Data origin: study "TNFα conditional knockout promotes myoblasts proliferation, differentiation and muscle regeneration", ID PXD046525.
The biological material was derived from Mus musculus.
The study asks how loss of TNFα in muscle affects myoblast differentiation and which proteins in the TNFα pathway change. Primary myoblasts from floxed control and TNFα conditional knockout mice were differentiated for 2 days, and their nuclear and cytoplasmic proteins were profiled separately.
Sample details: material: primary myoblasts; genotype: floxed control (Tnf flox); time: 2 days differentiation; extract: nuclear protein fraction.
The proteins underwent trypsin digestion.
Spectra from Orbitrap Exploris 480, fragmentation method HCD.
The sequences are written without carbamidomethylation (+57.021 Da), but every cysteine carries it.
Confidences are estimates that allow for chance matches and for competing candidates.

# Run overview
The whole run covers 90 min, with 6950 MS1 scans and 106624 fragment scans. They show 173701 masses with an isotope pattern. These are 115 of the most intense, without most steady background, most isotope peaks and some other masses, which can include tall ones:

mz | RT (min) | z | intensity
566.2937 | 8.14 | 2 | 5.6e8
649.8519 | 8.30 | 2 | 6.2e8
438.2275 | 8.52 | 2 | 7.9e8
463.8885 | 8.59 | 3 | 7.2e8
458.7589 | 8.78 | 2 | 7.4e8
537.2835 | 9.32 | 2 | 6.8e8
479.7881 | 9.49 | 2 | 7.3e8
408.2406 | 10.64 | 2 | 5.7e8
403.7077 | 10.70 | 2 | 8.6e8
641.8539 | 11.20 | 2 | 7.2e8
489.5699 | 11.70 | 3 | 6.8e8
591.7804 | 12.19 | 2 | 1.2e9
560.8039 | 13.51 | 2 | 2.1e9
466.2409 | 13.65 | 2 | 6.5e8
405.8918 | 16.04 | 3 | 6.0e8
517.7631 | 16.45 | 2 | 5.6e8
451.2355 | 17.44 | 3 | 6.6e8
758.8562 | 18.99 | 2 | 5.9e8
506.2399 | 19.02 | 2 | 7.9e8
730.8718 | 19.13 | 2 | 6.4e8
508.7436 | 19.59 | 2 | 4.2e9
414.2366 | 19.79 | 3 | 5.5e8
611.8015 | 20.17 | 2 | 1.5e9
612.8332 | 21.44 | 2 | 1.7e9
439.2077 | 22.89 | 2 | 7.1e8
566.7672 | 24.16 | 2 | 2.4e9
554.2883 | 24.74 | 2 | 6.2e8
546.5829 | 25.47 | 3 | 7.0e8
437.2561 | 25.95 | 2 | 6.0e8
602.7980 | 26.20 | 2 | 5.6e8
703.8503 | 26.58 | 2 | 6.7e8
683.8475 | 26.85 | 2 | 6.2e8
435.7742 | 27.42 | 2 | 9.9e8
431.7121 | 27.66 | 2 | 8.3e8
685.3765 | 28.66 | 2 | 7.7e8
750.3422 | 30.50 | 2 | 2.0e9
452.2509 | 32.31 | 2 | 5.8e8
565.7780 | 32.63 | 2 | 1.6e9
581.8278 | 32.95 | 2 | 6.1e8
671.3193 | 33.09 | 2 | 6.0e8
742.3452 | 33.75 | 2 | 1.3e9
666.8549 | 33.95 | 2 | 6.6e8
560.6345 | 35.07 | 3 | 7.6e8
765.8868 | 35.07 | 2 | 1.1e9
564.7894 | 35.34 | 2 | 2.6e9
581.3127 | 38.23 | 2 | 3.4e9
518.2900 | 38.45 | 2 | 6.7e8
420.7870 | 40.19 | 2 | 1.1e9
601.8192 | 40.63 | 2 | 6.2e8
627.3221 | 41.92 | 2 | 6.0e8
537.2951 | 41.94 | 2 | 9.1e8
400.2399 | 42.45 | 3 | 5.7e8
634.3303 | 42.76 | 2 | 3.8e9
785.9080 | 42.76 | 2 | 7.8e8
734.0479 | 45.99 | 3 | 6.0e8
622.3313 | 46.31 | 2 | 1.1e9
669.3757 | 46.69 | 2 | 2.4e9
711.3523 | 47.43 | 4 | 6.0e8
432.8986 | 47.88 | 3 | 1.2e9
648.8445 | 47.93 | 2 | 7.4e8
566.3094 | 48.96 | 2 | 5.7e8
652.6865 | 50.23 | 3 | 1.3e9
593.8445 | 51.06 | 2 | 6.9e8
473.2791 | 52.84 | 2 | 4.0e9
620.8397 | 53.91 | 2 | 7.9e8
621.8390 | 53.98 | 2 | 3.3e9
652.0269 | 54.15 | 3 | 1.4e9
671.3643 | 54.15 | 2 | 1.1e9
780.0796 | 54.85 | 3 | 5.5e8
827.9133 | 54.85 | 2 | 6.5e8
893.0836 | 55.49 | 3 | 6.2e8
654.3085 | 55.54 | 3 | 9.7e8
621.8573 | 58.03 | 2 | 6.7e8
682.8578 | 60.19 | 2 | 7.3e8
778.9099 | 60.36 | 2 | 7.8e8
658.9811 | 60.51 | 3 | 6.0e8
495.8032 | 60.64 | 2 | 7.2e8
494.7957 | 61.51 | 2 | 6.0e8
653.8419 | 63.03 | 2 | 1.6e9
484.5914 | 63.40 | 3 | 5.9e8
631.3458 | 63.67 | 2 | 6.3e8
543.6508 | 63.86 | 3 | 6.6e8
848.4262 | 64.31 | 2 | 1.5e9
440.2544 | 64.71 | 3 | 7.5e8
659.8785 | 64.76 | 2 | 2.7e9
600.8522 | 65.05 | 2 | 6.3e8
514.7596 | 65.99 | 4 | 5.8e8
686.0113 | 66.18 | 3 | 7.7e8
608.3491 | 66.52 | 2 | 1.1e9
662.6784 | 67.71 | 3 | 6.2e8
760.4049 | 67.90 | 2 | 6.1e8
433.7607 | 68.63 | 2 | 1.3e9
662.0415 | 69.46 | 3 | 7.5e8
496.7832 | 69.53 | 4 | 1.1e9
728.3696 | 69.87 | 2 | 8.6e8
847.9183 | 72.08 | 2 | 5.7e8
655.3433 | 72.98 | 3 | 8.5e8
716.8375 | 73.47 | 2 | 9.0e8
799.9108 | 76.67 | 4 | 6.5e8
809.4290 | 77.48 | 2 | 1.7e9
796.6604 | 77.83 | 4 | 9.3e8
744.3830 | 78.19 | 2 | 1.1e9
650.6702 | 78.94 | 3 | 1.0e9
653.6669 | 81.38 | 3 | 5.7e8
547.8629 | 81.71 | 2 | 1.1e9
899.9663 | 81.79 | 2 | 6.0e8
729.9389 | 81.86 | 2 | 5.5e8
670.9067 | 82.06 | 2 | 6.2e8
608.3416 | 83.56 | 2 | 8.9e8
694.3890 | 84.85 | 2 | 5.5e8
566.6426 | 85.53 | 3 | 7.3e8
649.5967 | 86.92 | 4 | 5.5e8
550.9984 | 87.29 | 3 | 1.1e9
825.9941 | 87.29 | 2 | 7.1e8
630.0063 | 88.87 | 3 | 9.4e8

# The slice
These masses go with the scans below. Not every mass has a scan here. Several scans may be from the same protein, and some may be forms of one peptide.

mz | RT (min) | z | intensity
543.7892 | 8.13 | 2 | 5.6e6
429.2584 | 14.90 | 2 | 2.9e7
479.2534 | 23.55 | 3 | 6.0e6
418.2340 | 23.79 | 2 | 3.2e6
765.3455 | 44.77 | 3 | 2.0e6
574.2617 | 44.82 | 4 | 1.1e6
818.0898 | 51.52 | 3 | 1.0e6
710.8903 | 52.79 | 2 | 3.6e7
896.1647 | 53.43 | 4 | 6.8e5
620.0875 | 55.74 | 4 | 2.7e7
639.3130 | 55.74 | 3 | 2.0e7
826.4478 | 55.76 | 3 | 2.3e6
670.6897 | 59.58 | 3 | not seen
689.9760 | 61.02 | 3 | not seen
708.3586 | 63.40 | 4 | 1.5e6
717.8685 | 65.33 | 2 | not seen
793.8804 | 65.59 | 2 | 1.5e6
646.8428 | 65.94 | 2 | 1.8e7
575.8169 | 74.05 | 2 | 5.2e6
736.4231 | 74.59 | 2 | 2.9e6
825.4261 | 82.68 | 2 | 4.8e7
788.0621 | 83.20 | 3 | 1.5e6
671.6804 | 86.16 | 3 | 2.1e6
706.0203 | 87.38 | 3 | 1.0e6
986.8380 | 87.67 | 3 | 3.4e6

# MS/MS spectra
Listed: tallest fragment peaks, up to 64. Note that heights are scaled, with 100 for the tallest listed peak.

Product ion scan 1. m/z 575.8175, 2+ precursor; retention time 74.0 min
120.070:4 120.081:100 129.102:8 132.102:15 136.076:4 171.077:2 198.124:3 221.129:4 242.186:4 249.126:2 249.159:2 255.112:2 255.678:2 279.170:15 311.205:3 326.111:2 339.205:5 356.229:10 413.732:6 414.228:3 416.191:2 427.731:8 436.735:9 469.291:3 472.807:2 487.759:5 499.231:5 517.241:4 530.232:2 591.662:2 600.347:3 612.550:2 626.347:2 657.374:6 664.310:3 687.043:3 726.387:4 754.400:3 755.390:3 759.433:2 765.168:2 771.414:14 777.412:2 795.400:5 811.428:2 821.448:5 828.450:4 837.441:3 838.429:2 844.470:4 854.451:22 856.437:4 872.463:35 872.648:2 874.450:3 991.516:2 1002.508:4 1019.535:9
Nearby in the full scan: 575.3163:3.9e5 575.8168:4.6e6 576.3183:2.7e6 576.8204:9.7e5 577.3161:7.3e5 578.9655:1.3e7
Fragment annotation:
mz,ion
132.102,y1 +L
279.170,y2 +F
795.400,y7
242.186,b2 +KL
356.229,b3 +N
600.347,b5 +PF
657.374,b6 +G
771.414,b7 +N
872.463,b8 +T
436.735,b8^2
1019.535,b9 +F
339.205,b3-17
854.451,b8-18
427.731,b8-18^2
1002.508,b9-17
844.470,a8
416.191,int. NPFG
517.241,int. PFGNT
664.310,int. PFGNTF
120.081,immonium F
Match: KLNPFGNTFL
Reliability: 99%

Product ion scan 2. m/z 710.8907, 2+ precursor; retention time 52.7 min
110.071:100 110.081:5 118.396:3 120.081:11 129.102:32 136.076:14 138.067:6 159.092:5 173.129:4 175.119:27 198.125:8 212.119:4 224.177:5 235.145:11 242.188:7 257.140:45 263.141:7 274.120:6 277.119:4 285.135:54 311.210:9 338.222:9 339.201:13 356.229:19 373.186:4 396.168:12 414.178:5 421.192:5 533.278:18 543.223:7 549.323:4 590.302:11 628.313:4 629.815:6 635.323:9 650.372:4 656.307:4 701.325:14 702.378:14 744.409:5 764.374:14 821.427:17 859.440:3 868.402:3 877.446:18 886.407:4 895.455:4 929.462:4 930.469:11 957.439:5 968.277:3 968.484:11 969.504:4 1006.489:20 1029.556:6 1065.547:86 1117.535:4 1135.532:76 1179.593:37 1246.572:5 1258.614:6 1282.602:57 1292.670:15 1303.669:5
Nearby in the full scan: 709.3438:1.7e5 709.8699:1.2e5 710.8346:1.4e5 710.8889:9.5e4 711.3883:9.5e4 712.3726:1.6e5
Relative to scan 1, this peptide measures about 270.15 Da heavier. Recurring here: that scan's b2 and b3. Moved by the same mass: that scan's y2 to 549.323 (y4 here), y7 to 1065.547 (y9 here).
Fragment annotation:
mz,ion
175.119,y1 +R
549.323,y4 +FLN
650.372,y5 +T
821.427,y7 +GN
968.484,y8 +F
1065.547,y9 +P
533.278,y9^2
1179.593,y10 +N
590.302,y10^2
1292.670,y11 +L
242.188,b2 +KL
356.229,b3 +N
224.177,b2-18
338.222,b3-18
339.201,b3-17
702.378,precursor-17^2
120.081,immonium F
Match: KLNPFGNTFLNR
Reliability: 99%
Looks chimeric with: HFEELETIMDR (2+), giving b2 285.135, b3 414.178, b4 543.223, y5 635.323, b5 656.307, y7 877.446, y8 1006.489, y9 1135.532, y10 1282.602

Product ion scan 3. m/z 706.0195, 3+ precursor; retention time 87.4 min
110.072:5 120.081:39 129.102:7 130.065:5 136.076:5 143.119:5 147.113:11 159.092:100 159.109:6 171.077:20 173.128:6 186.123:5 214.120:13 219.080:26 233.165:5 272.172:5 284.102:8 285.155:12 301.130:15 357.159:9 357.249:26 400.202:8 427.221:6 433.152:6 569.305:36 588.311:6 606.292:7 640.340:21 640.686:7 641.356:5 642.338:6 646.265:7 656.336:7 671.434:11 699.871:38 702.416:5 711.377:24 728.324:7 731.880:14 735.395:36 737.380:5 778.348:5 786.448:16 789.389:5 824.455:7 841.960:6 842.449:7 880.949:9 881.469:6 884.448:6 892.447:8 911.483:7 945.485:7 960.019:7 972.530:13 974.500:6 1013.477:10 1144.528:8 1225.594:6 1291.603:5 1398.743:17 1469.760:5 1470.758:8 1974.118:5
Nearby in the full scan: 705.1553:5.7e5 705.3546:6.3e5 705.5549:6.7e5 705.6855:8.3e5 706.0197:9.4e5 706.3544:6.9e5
Fragment annotation:
mz,ion
272.172,y2 +PR
569.305,y5 +PEA
285.155,y5^2
640.340,y6 +A
711.377,y7 +A
824.455,y8 +L
737.380,y13^2
884.448,b8
1013.477,b9 +E
1144.528,b10 +M
1291.603,b11 +F
892.447,y16-18^2
120.081,immonium F
Match: EPSQSLLEEMFLAAPEAPR via the M+1 peak
Reliability: 99%

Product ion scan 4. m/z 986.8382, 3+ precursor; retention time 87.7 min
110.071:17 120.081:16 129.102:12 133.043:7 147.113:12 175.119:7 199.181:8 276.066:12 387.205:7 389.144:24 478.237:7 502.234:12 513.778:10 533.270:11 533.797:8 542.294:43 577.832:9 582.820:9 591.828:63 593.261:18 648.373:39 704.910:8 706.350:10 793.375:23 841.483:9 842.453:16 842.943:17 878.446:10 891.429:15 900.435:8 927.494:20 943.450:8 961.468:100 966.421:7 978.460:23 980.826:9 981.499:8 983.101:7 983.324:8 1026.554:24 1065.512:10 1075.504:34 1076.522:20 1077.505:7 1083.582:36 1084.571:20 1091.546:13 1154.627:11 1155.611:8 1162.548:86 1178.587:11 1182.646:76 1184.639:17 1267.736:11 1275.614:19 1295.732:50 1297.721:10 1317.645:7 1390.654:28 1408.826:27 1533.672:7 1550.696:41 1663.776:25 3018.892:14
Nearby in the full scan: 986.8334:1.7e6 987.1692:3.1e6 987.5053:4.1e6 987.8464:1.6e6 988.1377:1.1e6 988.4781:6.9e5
Fragment annotation:
mz,ion
147.113,y1 +K
478.237,y4 +EMA
593.261,y5 +D
706.350,y6 +L
793.375,y7 +S
961.468,y9 +PA
1075.504,y10 +N
1162.548,y11 +S
1275.614,y12 +I
1390.654,y13 +D
1550.696,y14 +C
1663.776,y15 +I
927.494,b9
1026.554,b10 +V
513.778,b10^2
1083.582,b11 +G
542.294,b11^2
1182.646,b12 +V
591.828,b12^2
1295.732,b13 +I
648.373,b13^2
1408.826,b14 +I
704.910,b14^2
842.453,b16^2 +CD
129.102,y1-18
943.450,y9-18
1533.672,y14-17
582.820,b12-18^2
1267.736,a13
980.826,precursor-18^3
276.066,int. CD
387.205,int. IIC
502.234,int. IICD
133.043,immonium C(cam)
Match: LGRPSLSSEVGVIICDISNPASLDEMAK
Reliability: 99%

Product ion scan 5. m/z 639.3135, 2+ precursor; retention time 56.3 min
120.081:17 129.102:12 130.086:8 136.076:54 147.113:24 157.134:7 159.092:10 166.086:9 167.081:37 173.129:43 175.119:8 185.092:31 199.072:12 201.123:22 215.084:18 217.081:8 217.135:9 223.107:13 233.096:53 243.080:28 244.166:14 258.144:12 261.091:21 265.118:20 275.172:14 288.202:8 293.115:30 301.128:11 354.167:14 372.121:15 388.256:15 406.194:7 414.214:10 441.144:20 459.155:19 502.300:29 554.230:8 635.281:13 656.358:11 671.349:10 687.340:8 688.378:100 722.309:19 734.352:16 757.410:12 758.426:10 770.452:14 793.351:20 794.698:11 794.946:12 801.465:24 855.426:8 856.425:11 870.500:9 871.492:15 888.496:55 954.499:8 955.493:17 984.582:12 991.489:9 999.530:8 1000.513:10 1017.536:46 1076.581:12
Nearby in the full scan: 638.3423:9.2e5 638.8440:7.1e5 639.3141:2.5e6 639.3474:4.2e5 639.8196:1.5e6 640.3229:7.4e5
Fragment annotation:
mz,ion
147.113,y1 +K
275.172,y2 +Q
388.256,y3 +L
502.300,y4 +N
688.378,y5 +W
801.465,y6 +I
888.496,y7 +S
1017.536,y8 +E
261.091,b2 +EM
129.102,y1-18
130.086,y1-17
258.144,y2-17
671.349,y5-17
999.530,y8-18
1000.513,y8-17
243.080,b2-18
372.121,b3-18
459.155,b4-18
233.096,a2
173.129,int. SI-28
199.072,int. ES-18
201.123,int. SI
217.081,int. ES
301.128,int. WN
414.214,int. IWN
159.092,immonium W
Match: EMESIWNLQK
Reliability: 99%

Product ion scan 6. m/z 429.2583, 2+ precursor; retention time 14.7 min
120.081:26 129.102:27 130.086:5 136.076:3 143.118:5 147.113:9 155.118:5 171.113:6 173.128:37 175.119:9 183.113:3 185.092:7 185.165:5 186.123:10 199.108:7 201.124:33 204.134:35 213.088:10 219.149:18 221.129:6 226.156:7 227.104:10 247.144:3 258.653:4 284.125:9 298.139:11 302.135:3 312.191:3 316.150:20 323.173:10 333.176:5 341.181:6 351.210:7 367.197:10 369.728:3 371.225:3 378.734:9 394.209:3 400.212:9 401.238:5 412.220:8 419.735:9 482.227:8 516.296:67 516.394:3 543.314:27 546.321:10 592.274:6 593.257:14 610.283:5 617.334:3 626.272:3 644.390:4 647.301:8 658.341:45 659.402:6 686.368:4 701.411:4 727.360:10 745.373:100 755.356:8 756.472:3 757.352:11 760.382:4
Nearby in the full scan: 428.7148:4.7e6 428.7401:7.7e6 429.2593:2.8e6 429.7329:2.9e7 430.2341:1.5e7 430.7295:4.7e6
Fragment annotation:
mz,ion
147.113,y1 +K
546.321,y5
659.402,y6 +L
756.472,y7 +P
378.734,y7^2
199.108,b2 +TP
312.191,b3 +L
129.102,y1-18
130.086,y1-17
369.728,y7-18^2
171.113,a2
Match: TPLTVAQK
Reliability: 90%
Looks chimeric with: LSDIPEGK (2+), giving b2 201.124, y2 204.134, b3 316.150, y3 333.176, y5 543.314, y6 658.341, y7 745.373

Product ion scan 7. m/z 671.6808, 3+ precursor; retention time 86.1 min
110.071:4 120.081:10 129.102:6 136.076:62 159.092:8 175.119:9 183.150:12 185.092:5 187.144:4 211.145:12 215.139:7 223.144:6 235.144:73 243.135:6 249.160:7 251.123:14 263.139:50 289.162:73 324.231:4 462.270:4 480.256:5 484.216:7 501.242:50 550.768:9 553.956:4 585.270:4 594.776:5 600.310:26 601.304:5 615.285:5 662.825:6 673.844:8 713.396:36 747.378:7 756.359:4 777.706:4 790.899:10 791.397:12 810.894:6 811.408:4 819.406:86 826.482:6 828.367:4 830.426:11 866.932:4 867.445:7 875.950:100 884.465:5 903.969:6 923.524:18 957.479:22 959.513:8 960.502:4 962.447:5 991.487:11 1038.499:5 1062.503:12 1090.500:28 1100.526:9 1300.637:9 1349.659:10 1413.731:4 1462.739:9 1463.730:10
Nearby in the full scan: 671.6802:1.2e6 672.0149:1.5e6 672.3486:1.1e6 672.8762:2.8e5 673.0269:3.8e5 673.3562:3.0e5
Fragment annotation: no ion series assigned
Match: not identified

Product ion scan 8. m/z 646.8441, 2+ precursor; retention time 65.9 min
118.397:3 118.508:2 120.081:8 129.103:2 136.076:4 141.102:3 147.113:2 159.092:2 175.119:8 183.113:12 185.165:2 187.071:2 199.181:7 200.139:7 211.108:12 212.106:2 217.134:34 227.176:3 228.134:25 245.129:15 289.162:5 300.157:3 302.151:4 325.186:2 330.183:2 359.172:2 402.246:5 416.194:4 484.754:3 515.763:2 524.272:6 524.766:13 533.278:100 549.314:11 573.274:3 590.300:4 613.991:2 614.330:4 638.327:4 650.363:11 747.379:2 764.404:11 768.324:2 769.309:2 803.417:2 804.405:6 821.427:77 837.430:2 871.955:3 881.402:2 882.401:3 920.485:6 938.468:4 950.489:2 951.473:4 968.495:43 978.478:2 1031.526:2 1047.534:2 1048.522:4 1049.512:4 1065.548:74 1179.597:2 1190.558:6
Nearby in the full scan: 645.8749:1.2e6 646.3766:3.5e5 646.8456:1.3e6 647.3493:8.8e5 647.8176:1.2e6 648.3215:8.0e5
Against scan 2, the neutral mass is about 128.09 Da lighter. The peaks in common include scan 2's y4, y5, y7, y8, y9, y9^2, y10 and y10^2. Moved by the same mass: scan 2's b3 to 228.134 (b2 here).
Fragment annotation:
mz,ion
175.119,y1 +R
289.162,y2 +N
402.246,y3 +L
549.314,y4 +F
650.363,y5 +T
764.404,y6 +N
821.427,y7 +G
968.495,y8 +F
484.754,y8^2
1065.548,y9 +P
533.278,y9^2
1179.597,y10 +N
590.300,y10^2
228.134,b2 +LN
325.186,b3 +P
747.379,y6-17
803.417,y7-18
804.405,y7-17
950.489,y8-18
951.473,y8-17
1047.534,y9-18
1048.522,y9-17
524.272,y9-18^2
524.766,y9-17^2
211.108,b2-17
200.139,a2
638.327,precursor-17^2
217.134,int. PF-28
245.129,int. PF
302.151,int. PFG
359.172,int. NPF
416.194,int. NPFG
120.081,immonium F
Match: LNPFGNTFLNR
Reliability: 99%

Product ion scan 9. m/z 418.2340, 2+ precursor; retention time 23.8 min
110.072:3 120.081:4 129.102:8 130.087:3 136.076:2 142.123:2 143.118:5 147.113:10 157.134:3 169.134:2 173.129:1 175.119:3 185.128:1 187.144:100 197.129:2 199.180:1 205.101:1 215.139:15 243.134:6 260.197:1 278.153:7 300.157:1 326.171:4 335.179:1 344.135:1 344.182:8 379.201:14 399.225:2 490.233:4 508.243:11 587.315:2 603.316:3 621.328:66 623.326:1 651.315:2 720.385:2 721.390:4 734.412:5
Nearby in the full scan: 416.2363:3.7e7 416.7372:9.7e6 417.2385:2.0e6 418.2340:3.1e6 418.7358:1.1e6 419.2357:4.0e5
Fragment annotation:
mz,ion
147.113,y1 +K
278.153,y2 +M
379.201,y3 +T
508.243,y4 +E
621.328,y5 +I
734.412,y6 +I
215.139,b2 +TI
129.102,y1-18
130.087,y1-17
490.233,y4-18
603.316,y5-18
197.129,b2-18
187.144,a2
243.134,int. IE
326.171,int. IET-18
344.182,int. IET
Match: TIIETMK
Reliability: 99%

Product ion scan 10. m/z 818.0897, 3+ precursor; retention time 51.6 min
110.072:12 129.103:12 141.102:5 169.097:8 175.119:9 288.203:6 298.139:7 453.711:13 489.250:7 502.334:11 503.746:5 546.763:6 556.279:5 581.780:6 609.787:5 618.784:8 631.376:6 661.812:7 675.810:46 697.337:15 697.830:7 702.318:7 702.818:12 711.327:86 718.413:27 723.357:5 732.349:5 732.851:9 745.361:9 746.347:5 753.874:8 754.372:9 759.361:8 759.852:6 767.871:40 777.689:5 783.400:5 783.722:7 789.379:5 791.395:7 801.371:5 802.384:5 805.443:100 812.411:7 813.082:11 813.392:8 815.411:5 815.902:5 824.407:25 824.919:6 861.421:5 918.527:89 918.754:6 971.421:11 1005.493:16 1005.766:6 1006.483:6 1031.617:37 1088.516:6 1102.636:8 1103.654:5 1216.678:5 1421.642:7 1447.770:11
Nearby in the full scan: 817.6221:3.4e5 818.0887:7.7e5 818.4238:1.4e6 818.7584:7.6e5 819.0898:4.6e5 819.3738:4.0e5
Fragment annotation:
mz,ion
175.119,y1 +R
288.203,y2 +L
502.334,y4 +TI
631.376,y5 +E
718.413,y6 +S
805.443,y7 +S
918.527,y8 +L
1031.617,y9 +L
1102.636,y10 +A
1216.678,y11 +N
1447.770,y14 +SSG
169.097,b2 +AP
298.139,b3 +E
791.395,b7
453.711,b8^2 +D
1005.493,b9 +V
546.763,b10^2 +S
618.784,b12^2 +SG
675.810,b13^2 +N
1421.642,b14 +A
711.327,b14^2
767.871,b15^2 +L
824.407,b16^2 +L
609.787,b12-18^2
702.318,b14-18^2
702.818,b14-17^2
759.361,b15-17^2
815.411,b16-18^2
815.902,b16-17^2
141.102,a2
812.411,precursor-17^3
110.072,immonium H
Match: APEKPMHDVSSGNALLSSETILR
Reliability: 99%

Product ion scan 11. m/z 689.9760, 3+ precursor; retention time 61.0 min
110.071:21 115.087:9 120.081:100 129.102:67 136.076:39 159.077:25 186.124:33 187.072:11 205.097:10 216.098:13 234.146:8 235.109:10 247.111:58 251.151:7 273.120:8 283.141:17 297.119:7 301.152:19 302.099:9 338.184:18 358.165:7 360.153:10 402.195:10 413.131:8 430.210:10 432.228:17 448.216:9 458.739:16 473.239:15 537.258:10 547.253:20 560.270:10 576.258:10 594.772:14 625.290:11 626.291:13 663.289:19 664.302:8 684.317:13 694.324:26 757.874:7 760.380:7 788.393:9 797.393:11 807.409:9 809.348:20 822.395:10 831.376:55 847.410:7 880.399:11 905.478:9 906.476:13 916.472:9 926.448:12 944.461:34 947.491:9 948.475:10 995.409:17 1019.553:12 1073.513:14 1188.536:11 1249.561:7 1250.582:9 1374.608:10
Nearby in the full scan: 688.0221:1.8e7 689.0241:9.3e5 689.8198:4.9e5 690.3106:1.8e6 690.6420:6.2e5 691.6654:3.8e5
Fragment annotation:
mz,ion
247.111,y2 +PM
432.228,y4 +GK
547.253,y5 +D
694.324,y6 +F
809.348,y7 +D
880.399,y8 +A
995.409,y9 +D
205.097,b2 +FG
576.258,b5 +SFH
663.289,b6 +S
831.376,b8 +PA
944.461,b9 +L
1073.513,b10 +E
537.258,b10^2
1188.536,b11 +D
594.772,b11^2
1374.608,b13 +AD
926.448,b9-18
916.472,a9
159.077,int. DA-28
186.124,int. GK
187.072,int. DA
235.109,int. SF
301.152,int. DGK
302.099,int. DAD
448.216,int. FDGK
110.071,immonium H
120.081,immonium F
Match: FGSFHSPALEDADFDGKPM
Reliability: 99%

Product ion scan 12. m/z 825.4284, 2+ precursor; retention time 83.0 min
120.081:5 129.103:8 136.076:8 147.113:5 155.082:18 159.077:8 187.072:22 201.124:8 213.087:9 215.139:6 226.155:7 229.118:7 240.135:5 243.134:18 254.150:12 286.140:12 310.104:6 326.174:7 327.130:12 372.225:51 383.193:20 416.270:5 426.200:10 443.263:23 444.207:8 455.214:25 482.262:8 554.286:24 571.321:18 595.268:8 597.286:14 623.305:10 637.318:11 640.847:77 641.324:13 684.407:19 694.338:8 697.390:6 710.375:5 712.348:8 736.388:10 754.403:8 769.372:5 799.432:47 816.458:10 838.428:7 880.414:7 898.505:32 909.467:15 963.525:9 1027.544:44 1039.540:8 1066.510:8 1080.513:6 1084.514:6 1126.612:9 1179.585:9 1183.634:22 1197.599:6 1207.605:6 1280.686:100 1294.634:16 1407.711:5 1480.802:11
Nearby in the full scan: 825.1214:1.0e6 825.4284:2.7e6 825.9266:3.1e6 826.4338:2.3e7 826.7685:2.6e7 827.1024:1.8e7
Fragment annotation:
mz,ion
816.458,y8
963.525,y9 +F
482.262,y9^2
1207.605,y11 +DE
1294.634,y12 +S
1407.711,y13 +I
243.134,b2 +LE
799.432,y8-17
215.139,a2
120.081,immonium F
Match: LEISDEFSEAIGALR
Reliability: 90%
Looks chimeric with: GEVSAPDLEVSLPGVEVDIQAPGAK (3+), giving y1 147.113, b2 187.072, b3 286.140, y4 372.225, y5 443.263, b5 444.207, y6 571.321, y7 684.407, b8 769.372, y9 898.505, y10 1027.544, b11 1084.514, y11 1126.612, y12 1183.634, b12 1197.599, y13 1280.686, y15 1480.802

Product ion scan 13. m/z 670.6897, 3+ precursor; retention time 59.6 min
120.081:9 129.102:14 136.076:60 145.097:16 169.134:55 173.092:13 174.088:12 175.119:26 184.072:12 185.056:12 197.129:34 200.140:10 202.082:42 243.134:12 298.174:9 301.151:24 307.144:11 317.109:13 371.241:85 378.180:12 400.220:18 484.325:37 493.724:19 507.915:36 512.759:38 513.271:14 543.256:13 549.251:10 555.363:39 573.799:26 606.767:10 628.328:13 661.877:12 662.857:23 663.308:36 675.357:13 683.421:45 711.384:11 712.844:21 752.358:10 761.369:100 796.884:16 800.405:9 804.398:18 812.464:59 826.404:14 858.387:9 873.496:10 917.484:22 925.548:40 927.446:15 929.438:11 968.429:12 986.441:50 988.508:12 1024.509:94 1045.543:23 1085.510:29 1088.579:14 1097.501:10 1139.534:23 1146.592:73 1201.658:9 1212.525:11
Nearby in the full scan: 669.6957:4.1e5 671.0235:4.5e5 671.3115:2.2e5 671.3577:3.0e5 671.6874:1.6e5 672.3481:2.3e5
Fragment annotation:
mz,ion
175.119,y1 +R
371.241,y3 +PV
484.325,y4 +I
555.363,y5 +A
683.421,y6 +Q
812.464,y7 +E
925.548,y8 +L
858.387,b8
986.441,b10 +AG
493.724,b10^2
1085.510,b11 +V
543.256,b11^2
968.429,b10-18
Match: EEAKEEAAAGVLEQAIPVR
Reliability: 99%

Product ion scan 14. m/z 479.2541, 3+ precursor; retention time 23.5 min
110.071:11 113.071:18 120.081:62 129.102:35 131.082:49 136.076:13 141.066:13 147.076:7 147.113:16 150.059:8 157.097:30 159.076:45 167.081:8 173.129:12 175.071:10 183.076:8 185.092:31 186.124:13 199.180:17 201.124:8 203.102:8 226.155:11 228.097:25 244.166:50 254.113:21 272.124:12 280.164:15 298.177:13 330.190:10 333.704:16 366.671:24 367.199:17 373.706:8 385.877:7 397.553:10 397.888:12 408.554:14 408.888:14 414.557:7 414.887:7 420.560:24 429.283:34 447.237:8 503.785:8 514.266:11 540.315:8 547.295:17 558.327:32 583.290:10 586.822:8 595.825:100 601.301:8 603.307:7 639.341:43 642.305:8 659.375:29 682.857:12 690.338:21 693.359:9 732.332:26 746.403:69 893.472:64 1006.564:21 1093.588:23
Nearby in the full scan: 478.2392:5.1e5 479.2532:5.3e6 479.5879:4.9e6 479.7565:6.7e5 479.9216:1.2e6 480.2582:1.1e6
Fragment annotation:
mz,ion
147.113,y1 +K
244.166,y2 +P
429.283,y4 +GK
558.327,y5 +E
659.375,y6 +T
330.190,y6^2
746.403,y7 +S
373.706,y7^2
893.472,y8 +F
447.237,y8^2
1006.564,y9 +L
503.785,y9^2
1093.588,y10 +S
547.295,y10^2
595.825,y11^2 +P
397.553,y11^3
639.341,y12^2 +S
682.857,y13^2 +S
159.076,b2 +AS
690.338,b7
129.102,y1-18
226.155,y2-18
540.315,y5-18
586.822,y11-18^2
141.066,b2-18
228.097,b3-18
131.082,a2
147.076,int. SS-28
157.097,int. SP-28
167.081,int. SP-18
173.129,int. SL-28
175.071,int. SS
185.092,int. SP
186.124,int. GK
201.124,int. SL
254.113,int. SSP-18
272.124,int. SSP
280.164,int. PSL-18
298.177,int. PSL
120.081,immonium F
397.888,y11^3 13C
Match: ASSPSLFSTEGKPK
Reliability: 99%

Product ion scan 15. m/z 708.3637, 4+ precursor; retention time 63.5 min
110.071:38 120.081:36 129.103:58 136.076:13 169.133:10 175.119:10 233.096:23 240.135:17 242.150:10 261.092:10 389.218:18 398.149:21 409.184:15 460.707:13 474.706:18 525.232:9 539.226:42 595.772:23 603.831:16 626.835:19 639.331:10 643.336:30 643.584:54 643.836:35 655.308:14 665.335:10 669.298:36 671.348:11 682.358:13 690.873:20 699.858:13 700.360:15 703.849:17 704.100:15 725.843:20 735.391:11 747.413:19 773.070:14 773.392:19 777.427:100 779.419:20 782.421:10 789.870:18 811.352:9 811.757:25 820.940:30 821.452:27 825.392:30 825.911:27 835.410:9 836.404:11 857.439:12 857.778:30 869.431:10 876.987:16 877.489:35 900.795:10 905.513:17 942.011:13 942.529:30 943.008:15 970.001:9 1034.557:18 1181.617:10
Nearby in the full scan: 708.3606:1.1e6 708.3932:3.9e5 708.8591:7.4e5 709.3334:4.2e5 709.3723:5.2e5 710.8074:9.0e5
Fragment annotation:
mz,ion
175.119,y1 +R
777.427,y6
389.218,y6^2
905.513,y7 +K
1034.557,y8 +E
1181.617,y9 +F
626.835,y10^2 +A
690.873,y11^2 +Q
747.413,y12^2 +L
820.940,y13^2 +F
877.489,y14^2 +L
942.011,y15^2 +E
811.757,y20^3
857.439,y21^3 +H
643.336,y21^4
261.092,b2 +ME
398.149,b3 +H
811.352,b7
474.706,b8^2 +H
539.226,b9^2 +E
595.772,b10^2 +L
669.298,b11^2 +F
725.843,b12^2 +L
789.870,b13^2 +Q
825.392,b14^2 +A
682.358,y11-17^2
233.096,a2
703.849,precursor-18^4
704.100,precursor-17^4
242.150,int. LQ
110.071,immonium H
120.081,immonium F
136.076,immonium Y
643.584,y21^4 13C
643.836,y21^4 13C2
857.778,y21^3 13C
Match: MEHVQADHELFLQAFEKPTQIYR
Reliability: 90%

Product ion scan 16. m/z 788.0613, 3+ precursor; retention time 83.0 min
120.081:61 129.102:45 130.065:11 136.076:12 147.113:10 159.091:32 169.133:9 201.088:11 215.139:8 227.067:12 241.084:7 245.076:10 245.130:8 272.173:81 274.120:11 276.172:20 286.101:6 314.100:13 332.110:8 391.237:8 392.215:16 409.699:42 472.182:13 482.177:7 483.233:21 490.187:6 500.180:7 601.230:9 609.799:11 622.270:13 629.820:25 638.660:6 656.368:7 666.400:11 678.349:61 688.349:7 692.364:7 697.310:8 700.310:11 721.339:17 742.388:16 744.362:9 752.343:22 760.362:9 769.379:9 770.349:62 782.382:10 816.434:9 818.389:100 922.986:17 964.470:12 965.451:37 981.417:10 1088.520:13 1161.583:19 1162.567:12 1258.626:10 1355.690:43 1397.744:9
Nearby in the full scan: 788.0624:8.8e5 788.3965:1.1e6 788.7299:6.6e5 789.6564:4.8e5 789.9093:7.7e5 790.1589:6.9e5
Fragment annotation:
mz,ion
147.113,y1 +K
392.215,y4 +SSA
622.270,y6 +DN[+0.9840]
721.339,y7 +V
818.389,y8 +P
409.699,y8^2
965.451,y9 +F
483.233,y9^2
1161.583,y11 +PV
1258.626,y12 +P
629.820,y12^2
1355.690,y13 +P
678.349,y13^2
742.388,y14^2 +K
922.986,y17^2 +TLF
245.076,b2 +ED
332.110,b3 +S
129.102,y1-18
227.067,b2-18
314.100,b3-18
500.180,b4-18
601.230,b5-18
782.382,precursor-17^3
215.139,int. TL
245.130,int. FP
274.120,int. SW
276.172,int. FK
391.237,int. PPPV
120.081,immonium F
159.091,immonium W
Match: EDSWTLFKPPPVFPVDN[+0.9840]SSAK
Reliability: 98%

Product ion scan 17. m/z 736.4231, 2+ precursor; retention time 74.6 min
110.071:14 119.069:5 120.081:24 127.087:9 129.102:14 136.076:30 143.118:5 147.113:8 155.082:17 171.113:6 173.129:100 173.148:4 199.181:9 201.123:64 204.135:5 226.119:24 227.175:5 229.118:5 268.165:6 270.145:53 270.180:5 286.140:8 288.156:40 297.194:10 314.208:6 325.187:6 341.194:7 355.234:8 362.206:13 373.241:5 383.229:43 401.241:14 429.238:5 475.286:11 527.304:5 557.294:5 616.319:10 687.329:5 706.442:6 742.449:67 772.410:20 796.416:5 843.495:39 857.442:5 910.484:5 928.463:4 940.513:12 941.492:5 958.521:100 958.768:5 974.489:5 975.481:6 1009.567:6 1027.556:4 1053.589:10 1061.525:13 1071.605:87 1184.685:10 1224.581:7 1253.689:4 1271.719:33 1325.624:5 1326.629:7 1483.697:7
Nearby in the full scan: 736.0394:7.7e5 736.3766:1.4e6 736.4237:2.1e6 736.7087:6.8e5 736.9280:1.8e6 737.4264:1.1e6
Fragment annotation:
mz,ion
147.113,y1 +K
362.206,y4 +SGA
475.286,y5 +L
742.449,y8 +PGI
843.495,y9 +T
958.521,y10 +D
1071.605,y11 +I
1184.685,y12 +I
1271.719,y13 +S
201.123,b2 +SI
288.156,b3 +S
401.241,b4 +I
129.102,y1-18
940.513,y10-18
941.492,y10-17
1053.589,y11-18
527.304,y11-18^2
270.145,b3-18
383.229,b4-18
173.129,a2
127.087,int. PG-28
143.118,int. GI-28
155.082,int. PG
171.113,int. GI
199.181,int. II-28
227.175,int. II
229.118,int. ID
268.165,int. PGI
314.208,int. ISI
429.238,int. SIID
Match: SISIIDTPGILSGAK
Reliability: 99%

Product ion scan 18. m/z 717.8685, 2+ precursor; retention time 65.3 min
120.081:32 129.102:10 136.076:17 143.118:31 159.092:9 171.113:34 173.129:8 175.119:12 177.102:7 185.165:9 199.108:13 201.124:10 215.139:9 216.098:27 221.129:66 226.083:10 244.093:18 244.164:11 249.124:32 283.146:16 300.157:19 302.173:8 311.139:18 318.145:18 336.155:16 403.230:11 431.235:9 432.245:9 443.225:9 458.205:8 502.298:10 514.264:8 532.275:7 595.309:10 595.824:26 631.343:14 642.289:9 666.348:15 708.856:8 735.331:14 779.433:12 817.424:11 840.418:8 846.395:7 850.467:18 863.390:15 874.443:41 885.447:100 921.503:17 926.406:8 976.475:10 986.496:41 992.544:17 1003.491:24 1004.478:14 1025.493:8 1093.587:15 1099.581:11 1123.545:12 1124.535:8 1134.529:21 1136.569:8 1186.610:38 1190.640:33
Fragment annotation:
mz,ion
244.164,y2 +PK
885.447,y8
443.225,y8^2
986.496,y9 +T
1099.581,y10 +L
1186.610,y11 +S
249.124,b2 +TF
336.155,b3 +S
129.102,y1-18
318.145,b3-18
431.235,b4-18
532.275,b5-18
221.129,a2
708.856,precursor-18^2
302.173,int. SLT
642.289,int. PEASWA
120.081,immonium F
159.092,immonium W
Match: TFSLTPEASWAPK
Reliability: 90%
Looks chimeric with: YFFLQSVDSDGR (2+), giving y1 175.119, b2 311.139, b3 458.205, y7 735.331, y8 863.390, y9 976.475, y10 1123.545

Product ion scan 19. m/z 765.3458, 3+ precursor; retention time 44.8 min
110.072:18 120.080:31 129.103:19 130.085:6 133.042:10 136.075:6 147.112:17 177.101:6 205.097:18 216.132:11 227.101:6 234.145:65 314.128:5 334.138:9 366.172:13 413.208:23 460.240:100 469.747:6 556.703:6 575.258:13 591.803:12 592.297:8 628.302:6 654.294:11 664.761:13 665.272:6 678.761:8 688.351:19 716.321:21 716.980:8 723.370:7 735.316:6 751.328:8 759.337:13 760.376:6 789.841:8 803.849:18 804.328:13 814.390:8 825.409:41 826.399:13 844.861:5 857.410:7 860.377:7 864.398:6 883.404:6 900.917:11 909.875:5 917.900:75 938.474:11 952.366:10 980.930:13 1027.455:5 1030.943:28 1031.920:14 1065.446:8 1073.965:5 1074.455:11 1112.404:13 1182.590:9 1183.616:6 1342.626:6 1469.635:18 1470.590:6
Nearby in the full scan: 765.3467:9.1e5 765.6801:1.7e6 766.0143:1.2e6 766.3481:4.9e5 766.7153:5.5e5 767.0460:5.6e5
Fragment annotation:
mz,ion
147.112,y1 +K
234.145,y2 +S
460.240,y4 +PE
575.258,y5 +D
688.351,y6 +I
825.409,y7 +H
413.208,y7^2
938.474,y8 +L
469.747,y8^2
1182.590,y10 +PF
591.803,y10^2
1342.626,y11 +C
857.410,y14^2 +NKE
900.917,y15^2 +S
980.930,y16^2 +C
654.294,y16^3
1073.965,y18^2 +GE
716.321,y18^3
205.097,b2 +FG
334.138,b3 +E
952.366,b8
1112.404,b9 +C
556.703,b9^2
678.761,b11^2 +PF
1469.635,b12 +L
735.316,b12^2
803.849,b13^2 +H
860.377,b14^2 +I
917.900,b15^2 +D
1030.943,b17^2 +PE
1074.455,b18^2 +S
129.103,y1-18
130.085,y1-17
216.132,y2-18
1065.446,b18-18^2
177.101,a2
759.337,precursor-18^3
227.101,int. PE
366.172,int. HID
110.072,immonium H
120.080,immonium F
133.042,immonium C(cam)
Match: FGECSNKECPFLHIDPESK
Reliability: 99%

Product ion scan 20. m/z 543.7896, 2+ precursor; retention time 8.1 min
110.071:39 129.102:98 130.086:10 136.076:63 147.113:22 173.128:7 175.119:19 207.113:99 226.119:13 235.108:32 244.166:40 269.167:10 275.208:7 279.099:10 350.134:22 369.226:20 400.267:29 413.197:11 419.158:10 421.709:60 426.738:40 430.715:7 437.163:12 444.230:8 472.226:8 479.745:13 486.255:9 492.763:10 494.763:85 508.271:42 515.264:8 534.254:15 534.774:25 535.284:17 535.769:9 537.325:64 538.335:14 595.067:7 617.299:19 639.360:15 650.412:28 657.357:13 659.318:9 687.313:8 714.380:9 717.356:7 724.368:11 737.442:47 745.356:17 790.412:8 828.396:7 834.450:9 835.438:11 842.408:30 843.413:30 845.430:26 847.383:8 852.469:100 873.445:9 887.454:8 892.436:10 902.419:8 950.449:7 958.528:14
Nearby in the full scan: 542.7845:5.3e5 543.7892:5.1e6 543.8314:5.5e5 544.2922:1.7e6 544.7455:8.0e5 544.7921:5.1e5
Fragment annotation:
mz,ion
147.113,y1 +K
244.166,y2 +P
400.267,y3 +R
537.325,y4 +H
269.167,y4^2
650.412,y5 +L
737.442,y6 +S
369.226,y6^2
852.469,y7 +D
426.738,y7^2
508.271,y8^2 +Y
235.108,b2 +AY
350.134,b3 +D
437.163,b4 +S
687.313,b6 +LH
843.413,b7 +R
129.102,y1-18
130.086,y1-17
834.450,y7-18
835.438,y7-17
419.158,b4-18
207.113,a2
659.318,a6
279.099,int. YD
110.071,immonium H
136.076,immonium Y
Match: AYDSLHRPK
Reliability: 99%

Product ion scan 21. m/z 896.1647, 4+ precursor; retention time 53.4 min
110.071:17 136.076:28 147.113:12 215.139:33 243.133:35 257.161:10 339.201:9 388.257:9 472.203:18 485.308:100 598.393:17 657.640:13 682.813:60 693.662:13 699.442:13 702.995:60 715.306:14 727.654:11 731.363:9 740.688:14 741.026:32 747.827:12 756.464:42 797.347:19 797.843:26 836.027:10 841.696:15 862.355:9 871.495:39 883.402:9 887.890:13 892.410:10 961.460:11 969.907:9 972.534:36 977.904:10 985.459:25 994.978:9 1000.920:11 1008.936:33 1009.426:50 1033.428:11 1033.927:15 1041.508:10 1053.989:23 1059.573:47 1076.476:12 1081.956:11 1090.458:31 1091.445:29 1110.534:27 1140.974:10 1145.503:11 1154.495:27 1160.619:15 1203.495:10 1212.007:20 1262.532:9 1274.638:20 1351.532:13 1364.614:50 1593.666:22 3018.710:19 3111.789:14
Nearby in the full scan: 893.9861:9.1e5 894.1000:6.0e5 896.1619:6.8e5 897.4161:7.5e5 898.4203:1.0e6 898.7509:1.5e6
Fragment annotation:
mz,ion
147.113,y1 +K
388.257,y3 +LQ
485.308,y4 +P
598.393,y5 +L
699.442,y6 +T
756.464,y7 +G
871.495,y8 +D
972.534,y9 +T
1059.573,y10 +S
1160.619,y11 +T
1274.638,y12 +N
994.978,y18^2
243.133,b2 +LE
472.203,b4 +ND
1593.666,b14
797.347,b14^2
1008.936,b18^2
1090.458,b19^2 +Y
1154.495,b20^2 +Q
841.696,b22^3 +NT
257.161,y2-18
1081.956,b19-17^2
1145.503,b20-18^2
215.139,a2
339.201,int. PLQ
715.306,int. PPDNYQ
110.071,immonium H
136.076,immonium Y
797.843,b14^2 13C
Match: LENDLFGPHDCSHAPPDNYQNTSTDGTLPLQK
Reliability: 99%

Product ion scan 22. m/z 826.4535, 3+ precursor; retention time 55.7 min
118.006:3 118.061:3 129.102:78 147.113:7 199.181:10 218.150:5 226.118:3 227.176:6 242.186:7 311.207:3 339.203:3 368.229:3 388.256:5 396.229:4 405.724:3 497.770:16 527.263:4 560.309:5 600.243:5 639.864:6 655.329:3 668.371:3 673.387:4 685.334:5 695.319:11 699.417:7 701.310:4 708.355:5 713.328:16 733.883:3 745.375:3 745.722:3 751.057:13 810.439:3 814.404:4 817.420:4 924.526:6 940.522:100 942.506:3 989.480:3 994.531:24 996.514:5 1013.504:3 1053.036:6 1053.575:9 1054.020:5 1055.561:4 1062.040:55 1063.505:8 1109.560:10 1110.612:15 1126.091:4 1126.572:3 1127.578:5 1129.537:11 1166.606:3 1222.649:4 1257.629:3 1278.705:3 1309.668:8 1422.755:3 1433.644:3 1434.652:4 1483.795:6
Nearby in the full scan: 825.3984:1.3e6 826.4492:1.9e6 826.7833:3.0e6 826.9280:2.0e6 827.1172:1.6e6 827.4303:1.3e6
Fragment annotation:
mz,ion
147.113,y1 +K
388.256,y3 +LQ
560.309,y5 +GD
673.387,y6 +I
810.439,y7 +H
405.724,y7^2
994.531,y9 +PS
497.770,y9^2
1109.560,y10 +D
1222.649,y11 +L
1309.668,y12 +S
655.329,y12^2
1422.755,y13 +L
1013.504,y20^2
1062.040,y21^2 +P
708.355,y21^3
1126.091,y22^2 +K
751.057,y22^3
227.176,b2 +IL
1055.561,b11
1483.795,b15
129.102,y1-18
1053.036,y21-18^2
218.150,b4-17^2
733.883,b15-17^2
199.181,a2
Match: ILKPGTTESGALSLDPSHIGDLQK
Reliability: 90%

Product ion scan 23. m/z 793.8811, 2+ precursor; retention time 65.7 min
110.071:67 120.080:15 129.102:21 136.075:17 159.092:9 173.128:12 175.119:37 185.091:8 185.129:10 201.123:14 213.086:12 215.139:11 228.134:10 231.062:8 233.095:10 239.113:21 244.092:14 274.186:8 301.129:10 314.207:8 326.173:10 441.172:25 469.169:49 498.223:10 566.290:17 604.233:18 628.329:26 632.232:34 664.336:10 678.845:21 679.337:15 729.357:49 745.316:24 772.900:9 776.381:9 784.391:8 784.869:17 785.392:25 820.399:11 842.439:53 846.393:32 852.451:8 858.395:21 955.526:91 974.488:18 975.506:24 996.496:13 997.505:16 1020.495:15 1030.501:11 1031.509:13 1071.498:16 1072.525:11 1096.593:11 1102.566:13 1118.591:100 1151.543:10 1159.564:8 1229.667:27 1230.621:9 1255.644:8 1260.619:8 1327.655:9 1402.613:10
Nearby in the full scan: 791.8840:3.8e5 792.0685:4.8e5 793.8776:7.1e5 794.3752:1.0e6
Fragment annotation:
mz,ion
175.119,y1 +R
566.290,y4 +IYD
729.357,y5 +Y
842.439,y6 +L
955.526,y7 +L
1118.591,y8 +Y
1255.644,y9 +H
628.329,y9^2
678.845,y10^2 +T
231.062,b2 +DD
469.169,b4 +TH
632.232,b5 +Y
745.316,b6 +L
858.395,b7 +L
441.172,a4
604.233,a5
784.869,precursor-18^2
239.113,int. TH
301.129,int. HY
110.071,immonium H
136.075,immonium Y
Match: DDTHYLLYIYDR
Reliability: 99%

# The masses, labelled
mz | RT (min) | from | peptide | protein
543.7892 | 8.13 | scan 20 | AYDSLHRPK | Enah
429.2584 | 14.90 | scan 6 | TPLTVAQK | Exosc10
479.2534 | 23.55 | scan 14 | ASSPSLFSTEGKPK | Sh3kbp1
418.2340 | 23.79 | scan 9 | TIIETMK | Sh3kbp1
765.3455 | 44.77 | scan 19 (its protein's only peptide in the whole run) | FGECSNKECPFLHIDPESK | Cpsf4 (rests on one peptide)
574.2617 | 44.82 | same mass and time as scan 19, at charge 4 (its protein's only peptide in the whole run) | FGECSNKECPFLHIDPESK | Cpsf4 (rests on one peptide)
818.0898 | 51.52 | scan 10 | APEKPMHDVSSGNALLSSETILR | Sh3kbp1
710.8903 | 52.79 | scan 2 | KLNPFGNTFLNR | Ehd2
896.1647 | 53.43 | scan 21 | LENDLFGPHDCSHAPPDNYQNTSTDGTLPLQK | Exosc10
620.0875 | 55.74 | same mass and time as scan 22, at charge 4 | ILKPGTTESGALSLDPSHIGDLQK | Nufip2
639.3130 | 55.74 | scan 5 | EMESIWNLQK | Nufip2
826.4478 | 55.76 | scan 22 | ILKPGTTESGALSLDPSHIGDLQK | Nufip2
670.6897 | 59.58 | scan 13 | EEAKEEAAAGVLEQAIPVR | Exosc10
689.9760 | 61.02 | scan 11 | FGSFHSPALEDADFDGKPM | Ehd2
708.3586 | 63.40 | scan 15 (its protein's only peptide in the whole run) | MEHVQADHELFLQAFEKPTQIYR | Suz12 (rests on one peptide)
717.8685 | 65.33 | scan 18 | TFSLTPEASWAPK | Cd109
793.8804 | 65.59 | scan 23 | DDTHYLLYIYDR | Exosc10
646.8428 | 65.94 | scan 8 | LNPFGNTFLNR | Ehd2
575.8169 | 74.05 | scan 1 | KLNPFGNTFL | Ehd2
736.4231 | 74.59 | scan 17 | SISIIDTPGILSGAK | Ehd2
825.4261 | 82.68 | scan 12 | LEISDEFSEAIGALR | Ehd2
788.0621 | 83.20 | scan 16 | EDSWTLFKPPPVFPVDN[+0.9840]SSAK | Nufip2
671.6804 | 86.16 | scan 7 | unassigned | -
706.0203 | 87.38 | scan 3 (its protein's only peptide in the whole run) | EPSQSLLEEMFLAAPEAPR via the M+1 peak | Cdr2 (rests on one peptide)
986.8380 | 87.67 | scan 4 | LGRPSLSSEVGVIICDISNPASLDEMAK | Sccpdh

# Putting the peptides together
- Scans 1, 2, 8, 11, 12 and 17: 6 peptides of EH domain-containing protein 2 (Ehd2, Q8BH64). These scans cover residues 42-60, 124-135, 148-162 and 194-208 of its 543 residues.
- Scans 5, 16 and 22: 3 peptides of FMR1-interacting protein NUFIP2 (Nufip2, Q5F2E7). These scans cover residues 331-351, 577-600 and 665-674 of its 692 residues.
- Scans 6, 13, 21 and 23: 4 peptides of Exosome complex component 10 (Exosc10, P56960). These scans cover residues 439-450, 602-633, 672-679 and 752-770 of its 887 residues.
- Scans 9, 10 and 14: 3 peptides of SH3 domain-containing kinase-binding protein 1 (Sh3kbp1, Q8R550). These scans cover residues 69-91, 629-642 and 665-671 of its 709 residues.